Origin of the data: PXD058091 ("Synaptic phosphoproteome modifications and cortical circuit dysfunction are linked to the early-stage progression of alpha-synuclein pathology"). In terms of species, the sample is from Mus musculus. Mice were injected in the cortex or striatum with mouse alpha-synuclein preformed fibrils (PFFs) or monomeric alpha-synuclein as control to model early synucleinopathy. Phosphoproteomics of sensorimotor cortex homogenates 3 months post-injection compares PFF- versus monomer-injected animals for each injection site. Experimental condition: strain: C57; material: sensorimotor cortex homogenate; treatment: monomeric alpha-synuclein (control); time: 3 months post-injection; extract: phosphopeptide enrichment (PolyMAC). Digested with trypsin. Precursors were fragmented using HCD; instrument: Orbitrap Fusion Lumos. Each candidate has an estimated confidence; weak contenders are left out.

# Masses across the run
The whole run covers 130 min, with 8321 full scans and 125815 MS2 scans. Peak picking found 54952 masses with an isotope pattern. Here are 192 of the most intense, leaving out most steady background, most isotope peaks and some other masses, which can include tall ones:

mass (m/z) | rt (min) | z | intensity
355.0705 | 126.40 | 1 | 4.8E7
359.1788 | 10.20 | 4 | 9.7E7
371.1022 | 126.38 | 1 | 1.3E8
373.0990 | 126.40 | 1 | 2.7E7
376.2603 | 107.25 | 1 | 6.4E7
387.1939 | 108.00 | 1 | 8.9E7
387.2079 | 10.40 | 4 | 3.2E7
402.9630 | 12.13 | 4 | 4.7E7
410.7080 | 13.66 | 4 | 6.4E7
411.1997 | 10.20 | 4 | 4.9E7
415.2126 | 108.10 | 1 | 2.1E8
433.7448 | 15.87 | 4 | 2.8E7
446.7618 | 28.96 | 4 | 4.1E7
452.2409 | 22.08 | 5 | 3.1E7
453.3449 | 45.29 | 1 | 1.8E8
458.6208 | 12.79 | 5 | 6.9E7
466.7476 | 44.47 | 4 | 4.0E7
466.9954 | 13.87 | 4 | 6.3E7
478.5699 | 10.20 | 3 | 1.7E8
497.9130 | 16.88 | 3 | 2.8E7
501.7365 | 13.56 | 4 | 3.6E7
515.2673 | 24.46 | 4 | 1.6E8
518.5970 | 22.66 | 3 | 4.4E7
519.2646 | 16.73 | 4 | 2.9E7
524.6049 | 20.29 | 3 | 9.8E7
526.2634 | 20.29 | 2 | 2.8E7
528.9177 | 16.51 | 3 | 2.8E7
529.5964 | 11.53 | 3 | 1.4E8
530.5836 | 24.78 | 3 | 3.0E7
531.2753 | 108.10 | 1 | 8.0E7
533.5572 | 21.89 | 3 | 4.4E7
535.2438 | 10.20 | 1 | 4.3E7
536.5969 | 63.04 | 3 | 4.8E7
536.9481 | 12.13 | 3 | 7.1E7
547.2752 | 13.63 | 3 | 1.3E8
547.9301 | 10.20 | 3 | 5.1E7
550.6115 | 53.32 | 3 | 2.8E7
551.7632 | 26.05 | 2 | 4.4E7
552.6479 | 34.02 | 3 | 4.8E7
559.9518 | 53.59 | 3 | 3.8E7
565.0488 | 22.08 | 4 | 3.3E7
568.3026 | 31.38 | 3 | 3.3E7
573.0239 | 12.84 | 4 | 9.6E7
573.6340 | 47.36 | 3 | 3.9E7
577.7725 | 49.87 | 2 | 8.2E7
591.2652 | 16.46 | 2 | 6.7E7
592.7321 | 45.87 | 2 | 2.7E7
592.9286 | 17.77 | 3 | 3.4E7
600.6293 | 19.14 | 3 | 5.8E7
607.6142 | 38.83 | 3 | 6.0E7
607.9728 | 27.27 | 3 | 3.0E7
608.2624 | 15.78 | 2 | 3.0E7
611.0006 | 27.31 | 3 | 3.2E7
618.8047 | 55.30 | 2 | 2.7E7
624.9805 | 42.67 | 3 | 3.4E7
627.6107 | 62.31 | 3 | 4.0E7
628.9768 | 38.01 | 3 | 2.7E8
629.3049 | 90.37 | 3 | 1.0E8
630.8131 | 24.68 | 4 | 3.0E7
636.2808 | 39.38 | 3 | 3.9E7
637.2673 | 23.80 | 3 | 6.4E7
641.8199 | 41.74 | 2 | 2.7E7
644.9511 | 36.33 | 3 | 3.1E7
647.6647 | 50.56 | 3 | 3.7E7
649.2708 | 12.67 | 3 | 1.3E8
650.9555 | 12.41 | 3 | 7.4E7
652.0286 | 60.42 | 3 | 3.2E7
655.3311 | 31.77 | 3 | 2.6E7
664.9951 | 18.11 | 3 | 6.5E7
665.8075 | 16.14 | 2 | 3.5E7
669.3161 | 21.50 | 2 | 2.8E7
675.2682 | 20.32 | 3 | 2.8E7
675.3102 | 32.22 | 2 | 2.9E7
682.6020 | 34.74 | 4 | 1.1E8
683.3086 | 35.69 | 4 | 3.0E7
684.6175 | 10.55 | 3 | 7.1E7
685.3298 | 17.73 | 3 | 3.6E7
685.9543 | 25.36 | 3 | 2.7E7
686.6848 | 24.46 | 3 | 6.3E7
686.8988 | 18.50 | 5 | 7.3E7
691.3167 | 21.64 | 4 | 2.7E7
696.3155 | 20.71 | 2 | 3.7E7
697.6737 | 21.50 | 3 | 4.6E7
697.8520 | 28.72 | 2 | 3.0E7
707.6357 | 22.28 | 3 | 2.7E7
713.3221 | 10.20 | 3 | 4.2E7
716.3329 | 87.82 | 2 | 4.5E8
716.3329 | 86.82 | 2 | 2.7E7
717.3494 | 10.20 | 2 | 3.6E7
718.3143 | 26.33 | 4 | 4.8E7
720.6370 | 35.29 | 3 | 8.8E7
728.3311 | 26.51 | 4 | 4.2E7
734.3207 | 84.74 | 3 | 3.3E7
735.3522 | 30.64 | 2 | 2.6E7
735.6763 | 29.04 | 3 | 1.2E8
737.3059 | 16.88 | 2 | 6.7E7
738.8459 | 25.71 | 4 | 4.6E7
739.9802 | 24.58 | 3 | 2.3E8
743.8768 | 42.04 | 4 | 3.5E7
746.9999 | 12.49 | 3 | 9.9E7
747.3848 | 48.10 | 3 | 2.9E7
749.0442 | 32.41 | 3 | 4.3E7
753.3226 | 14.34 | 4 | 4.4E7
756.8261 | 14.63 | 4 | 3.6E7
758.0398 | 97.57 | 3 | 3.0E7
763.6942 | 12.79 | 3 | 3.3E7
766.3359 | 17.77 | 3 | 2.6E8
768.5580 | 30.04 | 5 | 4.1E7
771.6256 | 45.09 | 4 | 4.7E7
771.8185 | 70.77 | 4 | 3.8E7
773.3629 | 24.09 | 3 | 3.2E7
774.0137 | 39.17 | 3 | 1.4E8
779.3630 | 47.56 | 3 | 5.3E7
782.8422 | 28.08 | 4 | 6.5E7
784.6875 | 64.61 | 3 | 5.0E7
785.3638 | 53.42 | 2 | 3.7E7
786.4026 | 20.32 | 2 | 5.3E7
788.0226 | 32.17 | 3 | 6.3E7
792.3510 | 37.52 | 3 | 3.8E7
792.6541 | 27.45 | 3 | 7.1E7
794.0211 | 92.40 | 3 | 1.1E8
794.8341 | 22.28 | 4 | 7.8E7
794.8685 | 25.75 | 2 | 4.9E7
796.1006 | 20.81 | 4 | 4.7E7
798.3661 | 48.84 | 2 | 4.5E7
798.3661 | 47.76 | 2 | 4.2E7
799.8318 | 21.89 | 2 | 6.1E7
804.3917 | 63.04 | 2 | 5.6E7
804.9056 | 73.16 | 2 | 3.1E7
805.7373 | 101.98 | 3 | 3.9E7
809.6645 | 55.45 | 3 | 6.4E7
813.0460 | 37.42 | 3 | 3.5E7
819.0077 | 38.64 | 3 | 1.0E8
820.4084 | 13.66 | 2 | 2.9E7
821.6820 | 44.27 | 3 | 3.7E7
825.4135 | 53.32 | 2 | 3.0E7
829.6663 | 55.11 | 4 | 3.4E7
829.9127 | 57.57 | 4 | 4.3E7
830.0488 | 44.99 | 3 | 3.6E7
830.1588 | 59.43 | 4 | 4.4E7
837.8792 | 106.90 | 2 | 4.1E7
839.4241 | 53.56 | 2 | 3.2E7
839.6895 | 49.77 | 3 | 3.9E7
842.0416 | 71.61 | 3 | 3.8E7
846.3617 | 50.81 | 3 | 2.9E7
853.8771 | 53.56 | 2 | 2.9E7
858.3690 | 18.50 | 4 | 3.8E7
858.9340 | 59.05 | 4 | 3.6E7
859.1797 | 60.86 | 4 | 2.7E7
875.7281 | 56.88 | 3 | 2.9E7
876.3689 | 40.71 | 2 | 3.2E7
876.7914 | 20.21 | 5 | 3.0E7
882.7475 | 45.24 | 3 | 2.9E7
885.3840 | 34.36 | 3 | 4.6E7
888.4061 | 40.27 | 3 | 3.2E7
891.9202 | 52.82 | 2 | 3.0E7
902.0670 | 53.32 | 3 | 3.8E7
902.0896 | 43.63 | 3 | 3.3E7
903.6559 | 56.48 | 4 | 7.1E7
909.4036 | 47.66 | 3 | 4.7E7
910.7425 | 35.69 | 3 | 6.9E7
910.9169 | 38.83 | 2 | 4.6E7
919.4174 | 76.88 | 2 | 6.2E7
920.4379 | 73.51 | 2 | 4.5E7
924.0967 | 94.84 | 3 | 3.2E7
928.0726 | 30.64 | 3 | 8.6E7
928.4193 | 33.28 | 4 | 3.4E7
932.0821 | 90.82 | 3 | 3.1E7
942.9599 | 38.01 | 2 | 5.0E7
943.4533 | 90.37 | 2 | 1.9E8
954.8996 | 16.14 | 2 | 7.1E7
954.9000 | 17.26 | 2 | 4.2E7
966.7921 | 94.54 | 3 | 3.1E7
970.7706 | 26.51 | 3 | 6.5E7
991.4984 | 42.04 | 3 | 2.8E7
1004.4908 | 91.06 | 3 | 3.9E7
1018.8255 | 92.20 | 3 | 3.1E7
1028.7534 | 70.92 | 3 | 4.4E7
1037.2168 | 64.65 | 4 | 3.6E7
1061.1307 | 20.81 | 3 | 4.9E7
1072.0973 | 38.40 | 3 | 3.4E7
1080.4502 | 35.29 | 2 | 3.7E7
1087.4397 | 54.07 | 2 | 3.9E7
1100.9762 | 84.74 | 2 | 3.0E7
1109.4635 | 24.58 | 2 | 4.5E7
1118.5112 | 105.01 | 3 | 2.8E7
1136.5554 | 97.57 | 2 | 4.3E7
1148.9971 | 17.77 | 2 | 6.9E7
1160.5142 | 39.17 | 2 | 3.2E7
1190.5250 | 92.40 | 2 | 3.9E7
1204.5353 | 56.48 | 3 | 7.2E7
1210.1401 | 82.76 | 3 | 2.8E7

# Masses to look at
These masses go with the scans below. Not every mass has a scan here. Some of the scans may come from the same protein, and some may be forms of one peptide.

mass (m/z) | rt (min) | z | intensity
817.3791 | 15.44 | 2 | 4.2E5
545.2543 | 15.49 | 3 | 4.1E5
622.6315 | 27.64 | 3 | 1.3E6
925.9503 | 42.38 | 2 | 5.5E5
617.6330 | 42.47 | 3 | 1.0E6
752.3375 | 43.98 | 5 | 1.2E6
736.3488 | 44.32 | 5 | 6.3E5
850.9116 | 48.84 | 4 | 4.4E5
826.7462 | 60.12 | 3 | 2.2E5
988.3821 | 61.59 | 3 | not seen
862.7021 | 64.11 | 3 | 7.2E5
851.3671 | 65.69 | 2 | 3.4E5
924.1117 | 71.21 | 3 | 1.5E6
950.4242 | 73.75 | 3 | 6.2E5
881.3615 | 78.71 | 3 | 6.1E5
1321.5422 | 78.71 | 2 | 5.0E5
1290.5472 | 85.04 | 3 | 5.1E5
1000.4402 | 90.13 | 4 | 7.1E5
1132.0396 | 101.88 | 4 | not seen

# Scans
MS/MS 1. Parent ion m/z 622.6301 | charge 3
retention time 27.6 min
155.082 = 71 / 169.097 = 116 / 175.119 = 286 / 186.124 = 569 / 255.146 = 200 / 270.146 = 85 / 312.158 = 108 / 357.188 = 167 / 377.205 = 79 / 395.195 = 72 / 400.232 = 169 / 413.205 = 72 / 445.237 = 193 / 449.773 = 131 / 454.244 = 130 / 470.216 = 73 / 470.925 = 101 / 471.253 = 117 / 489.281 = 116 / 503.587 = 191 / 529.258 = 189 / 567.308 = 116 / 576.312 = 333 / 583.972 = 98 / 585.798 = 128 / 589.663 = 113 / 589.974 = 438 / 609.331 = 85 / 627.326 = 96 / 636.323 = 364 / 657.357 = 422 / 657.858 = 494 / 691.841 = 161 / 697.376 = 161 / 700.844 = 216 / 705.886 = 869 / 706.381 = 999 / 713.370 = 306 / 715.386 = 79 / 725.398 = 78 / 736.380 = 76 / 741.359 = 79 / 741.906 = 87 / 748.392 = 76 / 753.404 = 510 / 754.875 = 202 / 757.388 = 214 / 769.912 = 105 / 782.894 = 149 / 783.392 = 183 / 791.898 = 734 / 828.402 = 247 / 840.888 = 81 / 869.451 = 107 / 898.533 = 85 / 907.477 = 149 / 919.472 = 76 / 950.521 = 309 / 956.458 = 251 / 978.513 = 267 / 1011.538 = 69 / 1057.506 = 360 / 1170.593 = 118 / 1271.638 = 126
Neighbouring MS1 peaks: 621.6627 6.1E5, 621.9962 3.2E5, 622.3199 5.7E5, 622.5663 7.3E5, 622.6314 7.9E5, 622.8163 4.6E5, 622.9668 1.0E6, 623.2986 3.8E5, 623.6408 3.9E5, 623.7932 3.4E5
Plausible peptides: {"GKS[+79.9663]LETLTQDHSNTVR": 0.99}
Peak assignments: 791.90 y14-H3PO4^2; 186.12 b2; 589.97 precursor-H3PO4^3; 636.32 y11^2; 1057.51 y9; 576.31 y5; 713.37 y6; 175.12 y1; 956.46 y8; 828.40 y7; 700.84 y12^2; 757.39 y13^2; 255.15 b3-H3PO4; 529.26 y9^2; 357.19 y6^2; 691.84 y12-H2O^2; 585.80 y10^2; 1271.64 y11; 1170.59 y10; 489.28 y4; 169.10 b2-NH3; 840.89 y14^2; 470.22 y8-NH3^2

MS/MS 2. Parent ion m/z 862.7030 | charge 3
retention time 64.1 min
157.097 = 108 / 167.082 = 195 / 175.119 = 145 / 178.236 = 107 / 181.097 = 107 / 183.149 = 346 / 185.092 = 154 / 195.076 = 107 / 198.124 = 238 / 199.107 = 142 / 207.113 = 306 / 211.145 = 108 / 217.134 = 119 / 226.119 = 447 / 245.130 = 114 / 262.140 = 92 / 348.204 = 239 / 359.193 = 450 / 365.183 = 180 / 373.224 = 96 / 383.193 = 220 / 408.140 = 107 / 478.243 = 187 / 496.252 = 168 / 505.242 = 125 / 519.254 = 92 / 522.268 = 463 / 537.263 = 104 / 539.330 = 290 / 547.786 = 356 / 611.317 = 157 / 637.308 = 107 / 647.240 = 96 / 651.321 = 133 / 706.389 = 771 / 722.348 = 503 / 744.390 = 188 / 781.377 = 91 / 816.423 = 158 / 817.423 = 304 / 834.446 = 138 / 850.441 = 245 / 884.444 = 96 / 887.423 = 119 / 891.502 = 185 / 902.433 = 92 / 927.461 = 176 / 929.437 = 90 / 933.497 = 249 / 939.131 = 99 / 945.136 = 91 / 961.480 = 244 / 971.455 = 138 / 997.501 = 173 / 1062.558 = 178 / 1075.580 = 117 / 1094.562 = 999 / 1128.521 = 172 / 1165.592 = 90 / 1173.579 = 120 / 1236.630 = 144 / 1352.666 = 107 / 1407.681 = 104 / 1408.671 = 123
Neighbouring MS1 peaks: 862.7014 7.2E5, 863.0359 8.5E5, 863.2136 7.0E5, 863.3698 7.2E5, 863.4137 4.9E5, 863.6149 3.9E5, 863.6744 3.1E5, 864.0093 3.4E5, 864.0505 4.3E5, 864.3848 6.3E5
Plausible peptides: {"YAPTTT[+79.9663]PS[+79.9663]PEDGFEVQPLHPDK": 0.55, "YAPT[+79.9663]TTPS[+79.9663]PEDGFEVQPLHPDK": 0.15, "YAPTT[+79.9663]TPS[+79.9663]PEDGFEVQPLHPDK": 0.15}
Same sequence; the site is what is uncertain.
Peak assignments (best match): 706.39 y6; 359.19 y3; 207.11 a2; 817.42 y7-NH3; 348.20 int. PLH; 478.24 y4-H2O; 1062.56 y9; 496.25 y4; 834.45 y7; 887.42 y16-H3PO4^2; 262.14 y2

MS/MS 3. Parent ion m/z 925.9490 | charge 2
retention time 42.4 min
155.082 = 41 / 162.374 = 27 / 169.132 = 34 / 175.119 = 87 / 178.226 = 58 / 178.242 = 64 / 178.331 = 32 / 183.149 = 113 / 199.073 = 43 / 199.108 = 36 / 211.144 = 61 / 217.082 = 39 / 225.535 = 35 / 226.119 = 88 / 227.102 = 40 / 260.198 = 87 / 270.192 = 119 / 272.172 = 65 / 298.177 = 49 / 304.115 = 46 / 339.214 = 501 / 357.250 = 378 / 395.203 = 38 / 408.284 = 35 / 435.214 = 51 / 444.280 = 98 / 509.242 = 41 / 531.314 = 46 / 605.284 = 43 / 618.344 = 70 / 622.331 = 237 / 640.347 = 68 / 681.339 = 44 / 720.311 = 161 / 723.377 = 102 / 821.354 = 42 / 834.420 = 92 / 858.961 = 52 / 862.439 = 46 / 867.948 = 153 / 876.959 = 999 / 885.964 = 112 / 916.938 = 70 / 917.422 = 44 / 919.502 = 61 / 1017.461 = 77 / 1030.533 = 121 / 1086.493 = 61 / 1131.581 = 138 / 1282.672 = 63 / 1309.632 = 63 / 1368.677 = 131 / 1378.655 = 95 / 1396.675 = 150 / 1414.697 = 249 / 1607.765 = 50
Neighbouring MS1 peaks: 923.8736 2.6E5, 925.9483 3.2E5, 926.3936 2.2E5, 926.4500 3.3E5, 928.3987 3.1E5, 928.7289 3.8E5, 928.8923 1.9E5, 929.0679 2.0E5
Plausible peptides: {"RIS[+79.9663]PADTPVSESSSPLK": 0.99}
Peak assignments: 876.96 precursor-H3PO4^2; 339.21 b3-H3PO4; 357.25 y3; 1414.70 y14; 622.33 b6-H3PO4; 720.31 b6; 1396.68 b14-H3PO4; 1131.58 y11; 1030.53 y10; 270.19 b2; 183.15 int. PL-CO; 723.38 b7-H3PO4; 444.28 y4; 834.42 y8; 260.20 y2; 1017.46 b9; 916.94 precursor-H2O^2; 618.34 y6; 1309.63 b13-H3PO4; 919.50 b9-H3PO4; 211.14 int. PL; 1086.49 b10-H2O; 298.18 int. TPV; 304.12 int. SES; 531.31 y5; 917.42 precursor-NH3^2; 605.28 b5; 199.07 int. DT-H2O; 821.35 b7; 509.24 b9^2; 217.08 int. DT; 199.11 int. TP

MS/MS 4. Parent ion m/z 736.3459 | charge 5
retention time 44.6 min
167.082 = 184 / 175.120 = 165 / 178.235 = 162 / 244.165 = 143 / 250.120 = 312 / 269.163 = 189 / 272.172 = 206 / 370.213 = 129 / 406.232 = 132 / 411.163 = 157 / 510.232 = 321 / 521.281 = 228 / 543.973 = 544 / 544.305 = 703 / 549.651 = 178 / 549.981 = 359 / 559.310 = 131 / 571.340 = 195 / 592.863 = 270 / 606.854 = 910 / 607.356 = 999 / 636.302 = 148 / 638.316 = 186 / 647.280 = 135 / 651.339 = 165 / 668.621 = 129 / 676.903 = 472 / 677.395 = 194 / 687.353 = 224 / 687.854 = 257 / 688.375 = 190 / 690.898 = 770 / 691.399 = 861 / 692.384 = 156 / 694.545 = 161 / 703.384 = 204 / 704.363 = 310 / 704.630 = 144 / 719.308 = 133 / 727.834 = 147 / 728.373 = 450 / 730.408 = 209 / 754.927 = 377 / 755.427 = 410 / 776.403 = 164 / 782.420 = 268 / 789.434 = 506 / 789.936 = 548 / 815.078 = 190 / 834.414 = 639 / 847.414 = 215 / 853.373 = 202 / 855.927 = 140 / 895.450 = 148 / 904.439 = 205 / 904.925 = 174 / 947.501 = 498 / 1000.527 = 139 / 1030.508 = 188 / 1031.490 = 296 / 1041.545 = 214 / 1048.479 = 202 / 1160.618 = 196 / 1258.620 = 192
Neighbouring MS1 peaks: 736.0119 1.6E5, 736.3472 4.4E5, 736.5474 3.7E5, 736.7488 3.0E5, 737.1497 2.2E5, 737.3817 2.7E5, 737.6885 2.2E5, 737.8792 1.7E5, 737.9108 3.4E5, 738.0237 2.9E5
Plausible peptides: {"AQGIRPRPPPAAPAQS[+79.9663]PPQS[+79.9663]PAHS[+79.9663]PPGSPVHTHI": 0.80, "AQGIRPRPPPAAPAQS[+79.9663]PPQS[+79.9663]PAHSPPGS[+79.9663]PVHTHI": 0.05}
Same sequence; the site is what is uncertain.
Peak assignments (best match): 607.36 b12^2 iso1; 606.85 b12^2; 691.40 b14^2 iso1; 690.90 b14^2; 789.94 b16-H3PO4^2 iso1; 789.43 b16-H3PO4^2; 755.43 b15^2 iso1; 754.93 b15^2; 521.28 y10^2; 1041.55 y10; 703.38 y6; 571.34 b11^2; 269.16 y2; 370.21 b4

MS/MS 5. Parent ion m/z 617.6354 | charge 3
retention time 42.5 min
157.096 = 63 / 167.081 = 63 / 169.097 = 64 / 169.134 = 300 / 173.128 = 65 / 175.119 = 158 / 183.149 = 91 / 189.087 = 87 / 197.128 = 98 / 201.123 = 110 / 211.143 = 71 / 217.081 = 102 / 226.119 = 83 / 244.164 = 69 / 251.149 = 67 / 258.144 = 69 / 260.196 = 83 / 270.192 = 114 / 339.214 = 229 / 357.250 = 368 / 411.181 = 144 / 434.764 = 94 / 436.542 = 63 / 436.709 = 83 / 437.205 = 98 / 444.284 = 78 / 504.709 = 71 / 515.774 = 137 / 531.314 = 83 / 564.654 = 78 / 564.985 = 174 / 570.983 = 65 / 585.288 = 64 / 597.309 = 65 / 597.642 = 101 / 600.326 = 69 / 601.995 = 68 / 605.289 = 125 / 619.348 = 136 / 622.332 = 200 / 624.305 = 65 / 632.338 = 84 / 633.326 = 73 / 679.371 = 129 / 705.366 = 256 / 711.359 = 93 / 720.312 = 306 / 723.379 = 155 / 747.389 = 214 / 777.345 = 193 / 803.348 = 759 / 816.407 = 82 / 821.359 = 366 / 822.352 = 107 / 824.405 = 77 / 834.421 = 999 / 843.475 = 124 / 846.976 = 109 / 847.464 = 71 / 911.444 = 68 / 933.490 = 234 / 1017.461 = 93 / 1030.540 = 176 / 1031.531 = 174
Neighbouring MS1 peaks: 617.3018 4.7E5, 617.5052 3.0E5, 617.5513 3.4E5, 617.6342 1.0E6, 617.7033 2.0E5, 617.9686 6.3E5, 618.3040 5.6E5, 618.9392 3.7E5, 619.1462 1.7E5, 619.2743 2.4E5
The same neutral mass as scan 3, at another charge and at about the same time. Recurring here: that scan's b6, b7, y2, y3, y4, y5, y8 and y10.
Plausible peptides: {"RIS[+79.9663]PADTPVSESSSPLK": 0.99}
Peak assignments: 834.42 y8; 803.35 b7-H2O; 357.25 y3; 821.36 b7; 720.31 b6; 169.13 int. PV-CO; 933.49 y9; 339.21 b3-H3PO4; 747.39 y7; 622.33 b6-H3PO4; 1030.54 y10; 723.38 b7-H3PO4; 411.18 b7^2; 515.77 y10^2; 605.29 b5; 270.19 b2; 217.08 int. DT; 197.13 int. PV; 183.15 int. PL-CO; 189.09 int. DT-CO; 260.20 y2; 531.31 y5; 816.41 y8-H2O; 444.28 y4; 211.14 int. PL; 600.33 y6-H2O; 169.10 int. PA

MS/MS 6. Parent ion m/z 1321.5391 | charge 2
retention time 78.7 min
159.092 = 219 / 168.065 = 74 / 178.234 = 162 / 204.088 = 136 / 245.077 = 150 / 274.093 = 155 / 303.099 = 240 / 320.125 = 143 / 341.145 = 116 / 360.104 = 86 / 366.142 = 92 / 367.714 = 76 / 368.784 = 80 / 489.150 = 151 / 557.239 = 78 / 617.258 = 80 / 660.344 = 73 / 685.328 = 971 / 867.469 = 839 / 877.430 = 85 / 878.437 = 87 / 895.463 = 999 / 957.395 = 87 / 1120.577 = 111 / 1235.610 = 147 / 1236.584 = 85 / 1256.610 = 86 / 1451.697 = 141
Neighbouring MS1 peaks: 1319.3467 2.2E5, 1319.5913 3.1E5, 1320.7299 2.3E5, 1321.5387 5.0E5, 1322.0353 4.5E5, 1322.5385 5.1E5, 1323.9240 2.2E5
Plausible peptides: {"LGNREDPLPQDS[+79.9663]FEGVDEDEWD": 0.90}
Peak assignments: 895.46 b8; 685.33 b6; 867.47 a8; 159.09 imm. W; 489.15 int. DEDE; 245.08 int. ED; 1235.61 b11; 320.13 y2; 1451.70 b13-H3PO4; 341.15 int. PQD; 1120.58 b10; 878.44 b8-NH3; 360.10 int. DED

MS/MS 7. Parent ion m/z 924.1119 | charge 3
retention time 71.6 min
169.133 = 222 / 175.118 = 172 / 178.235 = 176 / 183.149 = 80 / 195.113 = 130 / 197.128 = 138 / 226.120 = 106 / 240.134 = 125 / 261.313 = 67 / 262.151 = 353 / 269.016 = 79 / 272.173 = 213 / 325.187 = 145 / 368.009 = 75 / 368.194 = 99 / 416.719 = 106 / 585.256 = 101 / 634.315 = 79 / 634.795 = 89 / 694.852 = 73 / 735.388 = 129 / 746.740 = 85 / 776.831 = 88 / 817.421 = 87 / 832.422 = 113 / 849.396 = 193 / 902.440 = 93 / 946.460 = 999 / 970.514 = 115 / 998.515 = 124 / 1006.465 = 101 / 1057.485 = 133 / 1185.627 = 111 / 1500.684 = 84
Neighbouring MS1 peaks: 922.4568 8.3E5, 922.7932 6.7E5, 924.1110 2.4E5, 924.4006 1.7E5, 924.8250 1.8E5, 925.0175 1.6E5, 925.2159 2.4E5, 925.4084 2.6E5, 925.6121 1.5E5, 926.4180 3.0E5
Plausible peptides: {"AS[+79.9663]SLNFLNKSVEEPVQPGGTGLSDSR with an M+1 precursor": 0.20, "ASS[+79.9663]LNFLNKSVEEPVQPGGTGLSDSR with an M+1 precursor": 0.20, "ASSLNFLNKS[+79.9663]VEEPVQPGGTGLSDSR with an M+1 precursor": 0.20}
Same sequence; the site is what is uncertain.
Peak assignments (best match): 946.46 y10; 262.15 y2; 849.40 y9; 175.12 y1; 325.19 int. PVQ; 1057.49 y11-NH3; 634.32 y6

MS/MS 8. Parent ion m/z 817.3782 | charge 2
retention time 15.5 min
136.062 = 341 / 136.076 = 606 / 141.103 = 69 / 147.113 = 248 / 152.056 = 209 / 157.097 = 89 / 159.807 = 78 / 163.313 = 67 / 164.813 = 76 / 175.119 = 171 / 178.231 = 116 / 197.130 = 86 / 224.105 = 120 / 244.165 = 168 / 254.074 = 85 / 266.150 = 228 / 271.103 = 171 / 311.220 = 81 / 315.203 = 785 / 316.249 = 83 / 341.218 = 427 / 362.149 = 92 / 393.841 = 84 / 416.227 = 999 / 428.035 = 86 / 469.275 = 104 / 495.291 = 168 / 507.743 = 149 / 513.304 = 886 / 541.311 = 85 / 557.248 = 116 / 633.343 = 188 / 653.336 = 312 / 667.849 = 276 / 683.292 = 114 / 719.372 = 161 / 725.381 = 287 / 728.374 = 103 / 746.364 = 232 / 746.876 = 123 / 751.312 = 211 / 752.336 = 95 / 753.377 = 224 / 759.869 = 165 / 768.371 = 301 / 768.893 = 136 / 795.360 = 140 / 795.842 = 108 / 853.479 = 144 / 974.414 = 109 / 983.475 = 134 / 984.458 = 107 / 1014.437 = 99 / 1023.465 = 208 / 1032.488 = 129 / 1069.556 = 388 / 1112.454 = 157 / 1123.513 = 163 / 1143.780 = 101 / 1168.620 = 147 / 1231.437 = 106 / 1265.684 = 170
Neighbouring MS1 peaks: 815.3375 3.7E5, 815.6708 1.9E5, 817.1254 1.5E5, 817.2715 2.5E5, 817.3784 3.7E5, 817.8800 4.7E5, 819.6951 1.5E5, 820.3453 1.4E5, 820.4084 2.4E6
Plausible peptides: {"SNS[+79.9663]PVSEKPDPTPAK": 0.85, "S[+79.9663]NSPVSEKPDPTPAK": 0.15}
Same sequence; the site is what is uncertain.
Peak assignments (best match): 513.30 y5; 315.20 y3; 1069.56 y10; 725.38 y7; 667.85 y13-H3PO4^2; 147.11 y1; 1023.47 b10-H3PO4; 633.34 y12^2; 271.10 b3-H3PO4; 1265.68 y12; 495.29 y5-H2O; 1168.62 y11; 853.48 y8

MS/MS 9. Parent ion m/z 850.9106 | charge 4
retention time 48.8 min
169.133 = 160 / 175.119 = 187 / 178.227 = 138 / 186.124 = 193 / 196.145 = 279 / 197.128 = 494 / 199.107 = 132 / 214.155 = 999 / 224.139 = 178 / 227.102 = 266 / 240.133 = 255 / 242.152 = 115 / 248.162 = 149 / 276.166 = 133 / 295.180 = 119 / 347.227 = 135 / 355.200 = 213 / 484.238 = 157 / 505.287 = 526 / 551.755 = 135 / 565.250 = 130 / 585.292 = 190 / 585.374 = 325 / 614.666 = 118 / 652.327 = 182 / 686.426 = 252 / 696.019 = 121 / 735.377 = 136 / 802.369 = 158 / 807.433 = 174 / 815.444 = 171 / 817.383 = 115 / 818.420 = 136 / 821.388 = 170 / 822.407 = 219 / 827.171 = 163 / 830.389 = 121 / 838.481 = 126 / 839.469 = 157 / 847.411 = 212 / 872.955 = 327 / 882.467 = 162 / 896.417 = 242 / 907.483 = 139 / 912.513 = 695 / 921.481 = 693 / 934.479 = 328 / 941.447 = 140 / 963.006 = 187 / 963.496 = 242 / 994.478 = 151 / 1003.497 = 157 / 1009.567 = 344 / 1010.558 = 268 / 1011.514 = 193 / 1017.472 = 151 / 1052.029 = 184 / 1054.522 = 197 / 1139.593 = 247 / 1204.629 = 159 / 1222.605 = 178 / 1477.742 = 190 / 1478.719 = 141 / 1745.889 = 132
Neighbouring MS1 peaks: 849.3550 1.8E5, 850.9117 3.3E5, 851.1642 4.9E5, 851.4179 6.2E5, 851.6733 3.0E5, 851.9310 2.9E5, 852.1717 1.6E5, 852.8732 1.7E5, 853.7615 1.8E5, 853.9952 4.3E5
Plausible peptides: {"VPS[+79.9663]PKQDAIGKPPPSSTSAGNQS[+79.9663]PPETPVLTR": 0.35, "VPSPKQDAIGKPPPS[+79.9663]STSAGNQS[+79.9663]PPETPVLTR": 0.15, "VPSPKQDAIGKPPPSS[+79.9663]TSAGNQS[+79.9663]PPETPVLTR": 0.10, "VPS[+79.9663]PKQDAIGKPPPSSTS[+79.9663]AGNQSPPETPVLTR": 0.10}
Same sequence; the site is what is uncertain.
Peak assignments (best match): 912.51 y8; 505.29 y9^2; 197.13 b2; 1009.57 y9; 585.37 y5; 686.43 y6; 186.12 y3-H2O^2; 175.12 y1; 169.13 a2; 276.17 y2; 242.15 int. AIG; 817.38 y15^2

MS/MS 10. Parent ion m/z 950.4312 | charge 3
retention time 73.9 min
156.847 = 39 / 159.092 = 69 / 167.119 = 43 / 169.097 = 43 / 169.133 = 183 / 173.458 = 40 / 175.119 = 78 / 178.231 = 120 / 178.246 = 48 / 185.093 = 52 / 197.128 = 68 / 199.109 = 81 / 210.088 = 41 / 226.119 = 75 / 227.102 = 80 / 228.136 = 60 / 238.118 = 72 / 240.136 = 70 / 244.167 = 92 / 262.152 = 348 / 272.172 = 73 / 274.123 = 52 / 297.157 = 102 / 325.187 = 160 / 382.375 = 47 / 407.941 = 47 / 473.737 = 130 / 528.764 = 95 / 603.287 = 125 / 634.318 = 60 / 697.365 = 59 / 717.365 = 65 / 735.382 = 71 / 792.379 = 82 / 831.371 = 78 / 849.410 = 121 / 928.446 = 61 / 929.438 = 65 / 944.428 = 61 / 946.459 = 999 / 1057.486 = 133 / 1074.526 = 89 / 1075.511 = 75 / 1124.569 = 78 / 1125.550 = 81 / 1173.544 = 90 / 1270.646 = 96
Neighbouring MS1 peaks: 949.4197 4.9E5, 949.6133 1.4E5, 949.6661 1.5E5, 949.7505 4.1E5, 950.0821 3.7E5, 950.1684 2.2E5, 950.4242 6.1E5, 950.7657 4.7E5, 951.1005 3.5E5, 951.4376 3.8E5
Plausible peptides: {"AS[+79.9663]SLNFLNKS[+79.9663]VEEPVQPGGTGLSDSR": 0.45, "ASS[+79.9663]LNFLNKS[+79.9663]VEEPVQPGGTGLSDSR": 0.40}
Same sequence; the site is what is uncertain.
Peak assignments (best match): 946.46 y10; 262.15 y2; 169.13 int. PV-CO; 325.19 int. PVQ; 1057.49 y11-NH3; 473.74 y10^2; 849.41 y9; 1270.65 y13; 528.76 y11-H2O^2; 1074.53 y11; 792.38 y8; 199.11 int. EP-CO; 227.10 int. EP; 175.12 y1; 1075.51 y20^2; 226.12 int. QP; 197.13 int. PV; 929.44 y10-NH3; 717.37 y7-H2O; 944.43 precursor-H2O^3; 928.45 y10-H2O; 228.14 int. LN; 634.32 y6

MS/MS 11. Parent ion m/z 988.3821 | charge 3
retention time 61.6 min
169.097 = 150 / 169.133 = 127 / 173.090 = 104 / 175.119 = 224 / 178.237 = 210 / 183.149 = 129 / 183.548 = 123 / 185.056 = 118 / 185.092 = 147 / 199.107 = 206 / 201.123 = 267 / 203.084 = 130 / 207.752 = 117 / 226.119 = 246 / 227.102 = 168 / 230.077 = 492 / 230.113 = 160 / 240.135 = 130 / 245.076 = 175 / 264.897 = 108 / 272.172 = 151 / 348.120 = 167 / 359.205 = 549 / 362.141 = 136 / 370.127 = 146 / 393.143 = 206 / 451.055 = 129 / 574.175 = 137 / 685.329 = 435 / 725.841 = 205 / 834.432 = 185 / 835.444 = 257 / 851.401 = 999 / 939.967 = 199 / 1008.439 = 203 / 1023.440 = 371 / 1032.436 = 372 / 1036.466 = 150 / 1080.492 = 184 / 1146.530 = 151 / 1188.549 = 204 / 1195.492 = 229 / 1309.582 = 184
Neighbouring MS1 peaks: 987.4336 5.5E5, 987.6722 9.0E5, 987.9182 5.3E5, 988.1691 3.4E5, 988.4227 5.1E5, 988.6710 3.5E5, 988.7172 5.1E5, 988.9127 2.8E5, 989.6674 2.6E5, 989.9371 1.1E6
Plausible peptides: {"DNYDTIYTGC[+57.0215]DMDRLT[+79.9663]PS[+79.9663]PNDSPR": 0.40, "DNYDT[+79.9663]IYTGC[+57.0215]DMDRLTPS[+79.9663]PNDSPR": 0.35, "DNYDTIY[+79.9663]TGC[+57.0215]DMDRLTPS[+79.9663]PNDSPR": 0.05, "DNYDTIYT[+79.9663]GC[+57.0215]DMDRLTPS[+79.9663]PNDSPR": 0.05}
Same sequence; the site is what is uncertain.
Peak assignments (best match): 851.40 y8-H3PO4; 359.21 y3; 230.08 b2; 685.33 y6; 175.12 y1; 393.14 b3; 272.17 y2

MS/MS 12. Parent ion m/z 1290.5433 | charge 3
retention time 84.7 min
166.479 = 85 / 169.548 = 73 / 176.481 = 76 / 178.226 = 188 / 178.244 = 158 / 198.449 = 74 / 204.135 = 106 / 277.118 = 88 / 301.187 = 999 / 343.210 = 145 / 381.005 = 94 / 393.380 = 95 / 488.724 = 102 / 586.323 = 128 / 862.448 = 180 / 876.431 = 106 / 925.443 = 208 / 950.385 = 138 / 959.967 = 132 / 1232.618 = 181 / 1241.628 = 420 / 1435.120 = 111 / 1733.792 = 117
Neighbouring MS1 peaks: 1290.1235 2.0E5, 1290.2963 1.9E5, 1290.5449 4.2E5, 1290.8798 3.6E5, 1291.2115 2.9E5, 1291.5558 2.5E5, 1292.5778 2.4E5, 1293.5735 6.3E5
Plausible peptides: {"DSLDDLFPNEDEQS[+79.9663]PAPS[+79.9663]PGGGDVAAQHGGYEIPAR with an M+1 precursor": 0.40, "DS[+79.9663]LDDLFPNEDEQSPAPS[+79.9663]PGGGDVAAQHGGYEIPAR with an M+1 precursor": 0.10, "DS[+79.9663]LDDLFPNEDEQS[+79.9663]PAPSPGGGDVAAQHGGYEIPAR with an M+1 precursor": 0.10}
Same sequence; the site is what is uncertain.
Peak assignments (best match): 862.45 y8; 343.21 y3; 876.43 y18^2

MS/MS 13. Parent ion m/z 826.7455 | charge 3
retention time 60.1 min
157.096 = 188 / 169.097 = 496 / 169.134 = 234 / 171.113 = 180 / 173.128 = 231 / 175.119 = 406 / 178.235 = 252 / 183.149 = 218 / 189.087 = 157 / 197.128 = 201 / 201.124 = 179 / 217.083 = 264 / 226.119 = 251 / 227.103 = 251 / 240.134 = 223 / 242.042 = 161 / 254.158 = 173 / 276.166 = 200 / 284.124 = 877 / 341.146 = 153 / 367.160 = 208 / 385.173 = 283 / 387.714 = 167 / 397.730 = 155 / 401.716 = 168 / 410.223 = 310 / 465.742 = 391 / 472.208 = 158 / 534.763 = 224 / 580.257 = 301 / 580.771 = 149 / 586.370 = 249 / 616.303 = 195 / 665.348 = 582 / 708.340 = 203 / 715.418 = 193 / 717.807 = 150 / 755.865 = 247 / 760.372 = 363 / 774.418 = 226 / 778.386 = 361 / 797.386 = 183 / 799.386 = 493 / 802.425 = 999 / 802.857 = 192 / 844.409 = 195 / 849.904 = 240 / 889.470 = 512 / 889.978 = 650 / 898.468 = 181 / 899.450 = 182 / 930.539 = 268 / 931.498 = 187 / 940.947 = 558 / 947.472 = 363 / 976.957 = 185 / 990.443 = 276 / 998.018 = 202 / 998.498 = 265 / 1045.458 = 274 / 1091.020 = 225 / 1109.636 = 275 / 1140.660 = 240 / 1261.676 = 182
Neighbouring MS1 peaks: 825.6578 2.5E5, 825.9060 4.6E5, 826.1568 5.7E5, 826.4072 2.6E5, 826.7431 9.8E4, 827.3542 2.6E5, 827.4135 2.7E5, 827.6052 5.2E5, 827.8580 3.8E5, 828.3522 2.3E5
Plausible peptides: {"ISPADTPVSESSS[+79.9663]PLKSEVLAQR": 0.55, "ISPADTPVSESS[+79.9663]SPLKSEVLAQR": 0.15, "ISPADTPVSES[+79.9663]SSPLKSEVLAQR": 0.10, "ISPADTPVS[+79.9663]ESSSPLKSEVLAQR": 0.05}
Same sequence; the site is what is uncertain.
Peak assignments (best match): 175.12 y1; 947.47 y17^2; 930.54 y8; 586.37 y5; 1140.66 y10; 173.13 a2; 1091.02 y20^2; 715.42 y6; 797.39 y14-NH3^2; 898.47 y17-H3PO4^2; 201.12 b2

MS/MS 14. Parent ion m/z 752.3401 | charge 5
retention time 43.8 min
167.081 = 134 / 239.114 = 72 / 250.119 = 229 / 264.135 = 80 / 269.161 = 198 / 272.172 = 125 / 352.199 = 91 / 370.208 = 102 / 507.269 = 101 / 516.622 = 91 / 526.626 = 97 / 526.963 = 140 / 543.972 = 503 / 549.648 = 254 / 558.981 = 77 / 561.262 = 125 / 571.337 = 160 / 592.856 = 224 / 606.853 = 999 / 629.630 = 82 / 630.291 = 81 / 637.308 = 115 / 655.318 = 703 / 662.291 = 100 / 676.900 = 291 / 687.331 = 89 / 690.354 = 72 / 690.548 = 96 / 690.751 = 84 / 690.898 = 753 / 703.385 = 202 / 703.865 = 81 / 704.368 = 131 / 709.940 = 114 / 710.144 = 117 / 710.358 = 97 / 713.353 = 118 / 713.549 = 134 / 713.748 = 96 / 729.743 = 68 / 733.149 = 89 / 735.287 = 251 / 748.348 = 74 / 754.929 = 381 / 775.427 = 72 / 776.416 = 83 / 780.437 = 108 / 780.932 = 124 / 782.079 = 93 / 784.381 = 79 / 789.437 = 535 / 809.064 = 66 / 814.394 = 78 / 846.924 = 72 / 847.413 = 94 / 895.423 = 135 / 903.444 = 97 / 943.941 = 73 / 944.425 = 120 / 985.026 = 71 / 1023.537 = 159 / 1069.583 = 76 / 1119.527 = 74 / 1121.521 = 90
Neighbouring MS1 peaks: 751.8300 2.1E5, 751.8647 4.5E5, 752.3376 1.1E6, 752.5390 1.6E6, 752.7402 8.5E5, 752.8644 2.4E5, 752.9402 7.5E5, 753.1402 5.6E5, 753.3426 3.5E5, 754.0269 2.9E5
Plausible peptides: {"AQGIRPRPPPAAPAQS[+79.9663]PPQS[+79.9663]PAHS[+79.9663]PPGS[+79.9663]PVHTHI": 0.90}
Peak assignments: 606.85 b12^2; 690.90 b14^2; 789.44 b16-H3PO4^2; 754.93 b15^2; 703.39 y6; 269.16 y2; 571.34 b11^2; 1023.54 y10-H3PO4; 561.26 y10^2; 944.43 b26^3; 370.21 b4; 507.27 y4; 352.20 y6^2; 1121.52 y10; 748.35 y14-H3PO4^2; 239.11 b3-H2O

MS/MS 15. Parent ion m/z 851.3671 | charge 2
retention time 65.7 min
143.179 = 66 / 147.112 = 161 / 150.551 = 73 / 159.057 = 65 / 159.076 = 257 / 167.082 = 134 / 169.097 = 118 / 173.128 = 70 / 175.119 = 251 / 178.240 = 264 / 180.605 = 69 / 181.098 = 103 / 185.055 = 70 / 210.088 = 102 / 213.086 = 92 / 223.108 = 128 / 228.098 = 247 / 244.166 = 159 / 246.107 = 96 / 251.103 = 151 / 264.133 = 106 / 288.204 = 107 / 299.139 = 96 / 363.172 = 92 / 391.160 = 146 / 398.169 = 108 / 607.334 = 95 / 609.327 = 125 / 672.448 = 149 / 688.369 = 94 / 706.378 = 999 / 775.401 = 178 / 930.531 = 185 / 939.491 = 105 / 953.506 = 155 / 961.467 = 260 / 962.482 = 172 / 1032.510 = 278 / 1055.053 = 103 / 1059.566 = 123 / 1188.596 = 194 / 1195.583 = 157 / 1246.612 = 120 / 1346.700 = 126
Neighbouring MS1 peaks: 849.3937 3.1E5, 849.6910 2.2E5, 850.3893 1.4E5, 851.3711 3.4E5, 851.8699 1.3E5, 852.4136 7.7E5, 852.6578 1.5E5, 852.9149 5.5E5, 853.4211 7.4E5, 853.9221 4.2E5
Plausible peptides: {"SASYYAWS[+79.9663]PPTTYK": 0.98}
Peak assignments: 706.38 y6; 1032.51 y9-H3PO4; 961.47 y8-H3PO4; 159.08 b2; 228.10 b3-H2O; 775.40 y7-H3PO4; 147.11 y1; 1195.58 y10-H3PO4; 251.10 int. SY; 391.16 b4-H2O; 223.11 int. SY-CO; 609.33 y5; 398.17 int. YYA; 246.11 b3; 688.37 y6-H2O

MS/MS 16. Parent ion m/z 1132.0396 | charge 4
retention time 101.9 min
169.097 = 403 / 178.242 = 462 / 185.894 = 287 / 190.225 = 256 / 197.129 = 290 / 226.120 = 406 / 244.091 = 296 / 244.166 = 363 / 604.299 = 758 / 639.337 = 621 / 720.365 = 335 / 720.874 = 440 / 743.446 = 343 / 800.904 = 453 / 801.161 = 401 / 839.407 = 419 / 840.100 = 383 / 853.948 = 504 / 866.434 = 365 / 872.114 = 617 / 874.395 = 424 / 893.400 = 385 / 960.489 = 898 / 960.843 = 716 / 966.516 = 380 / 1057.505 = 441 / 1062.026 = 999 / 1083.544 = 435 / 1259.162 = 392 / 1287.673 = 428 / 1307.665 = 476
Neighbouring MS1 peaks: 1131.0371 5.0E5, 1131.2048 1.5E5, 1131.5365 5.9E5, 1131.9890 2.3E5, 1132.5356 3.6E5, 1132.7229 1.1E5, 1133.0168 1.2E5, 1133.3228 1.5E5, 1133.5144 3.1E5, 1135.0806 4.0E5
Plausible peptides: no peptide assigned

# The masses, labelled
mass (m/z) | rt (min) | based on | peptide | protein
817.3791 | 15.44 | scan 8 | SNS[+79.9663]PVSEKPDPTPAK (site uncertain) | Zmynd8
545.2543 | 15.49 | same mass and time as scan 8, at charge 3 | SNS[+79.9663]PVSEKPDPTPAK (site uncertain) | Zmynd8
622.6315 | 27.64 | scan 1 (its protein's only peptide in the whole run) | GKS[+79.9663]LETLTQDHSNTVR | Nalcn (rests on one peptide)
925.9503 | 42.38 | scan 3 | RIS[+79.9663]PADTPVSESSSPLK | Tbr1
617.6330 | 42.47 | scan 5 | RIS[+79.9663]PADTPVSESSSPLK | Tbr1
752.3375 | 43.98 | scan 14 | AQGIRPRPPPAAPAQS[+79.9663]PPQS[+79.9663]PAHS[+79.9663]PPGS[+79.9663]PVHTHI | Cpne5
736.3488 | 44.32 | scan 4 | AQGIRPRPPPAAPAQS[+79.9663]PPQS[+79.9663]PAHS[+79.9663]PPGSPVHTHI (site uncertain) | Cpne5
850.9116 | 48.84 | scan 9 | VPS[+79.9663]PKQDAIGKPPPSSTSAGNQS[+79.9663]PPETPVLTR (only a guess) | Zmynd8, if the peptide is right
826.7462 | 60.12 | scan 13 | ISPADTPVSESSS[+79.9663]PLKSEVLAQR (site uncertain) | Tbr1
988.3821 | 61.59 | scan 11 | DNYDTIYTGC[+57.0215]DMDRLT[+79.9663]PS[+79.9663]PNDSPR (site uncertain) | Tbr1
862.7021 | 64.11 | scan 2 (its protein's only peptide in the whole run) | YAPTTT[+79.9663]PS[+79.9663]PEDGFEVQPLHPDK (site uncertain) | Slc6a9 (rests on one peptide)
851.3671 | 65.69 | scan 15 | SASYYAWS[+79.9663]PPTTYK | Ildr2
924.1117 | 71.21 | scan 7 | AS[+79.9663]SLNFLNKSVEEPVQPGGTGLSDSR with an M+1 precursor (only a guess) | Klc2, if the peptide is right
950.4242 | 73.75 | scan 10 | AS[+79.9663]SLNFLNKS[+79.9663]VEEPVQPGGTGLSDSR (site uncertain) | Klc2
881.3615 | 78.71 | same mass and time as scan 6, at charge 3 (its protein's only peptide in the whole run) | LGNREDPLPQDS[+79.9663]FEGVDEDEWD | Coro7 (rests on one peptide)
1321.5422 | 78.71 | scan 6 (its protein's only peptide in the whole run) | LGNREDPLPQDS[+79.9663]FEGVDEDEWD | Coro7 (rests on one peptide)
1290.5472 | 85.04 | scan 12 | DSLDDLFPNEDEQS[+79.9663]PAPS[+79.9663]PGGGDVAAQHGGYEIPAR with an M+1 precursor (only a guess) | Klc2, if the peptide is right
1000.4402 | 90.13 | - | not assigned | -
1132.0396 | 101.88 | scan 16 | not assigned | -

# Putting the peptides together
- Scans 3, 5, 11 and 13: 3 peptides of T-box brain protein 1 (Tbr1, Q64336). These scans cover residues 393-416 and 638-661 of its 681 residues.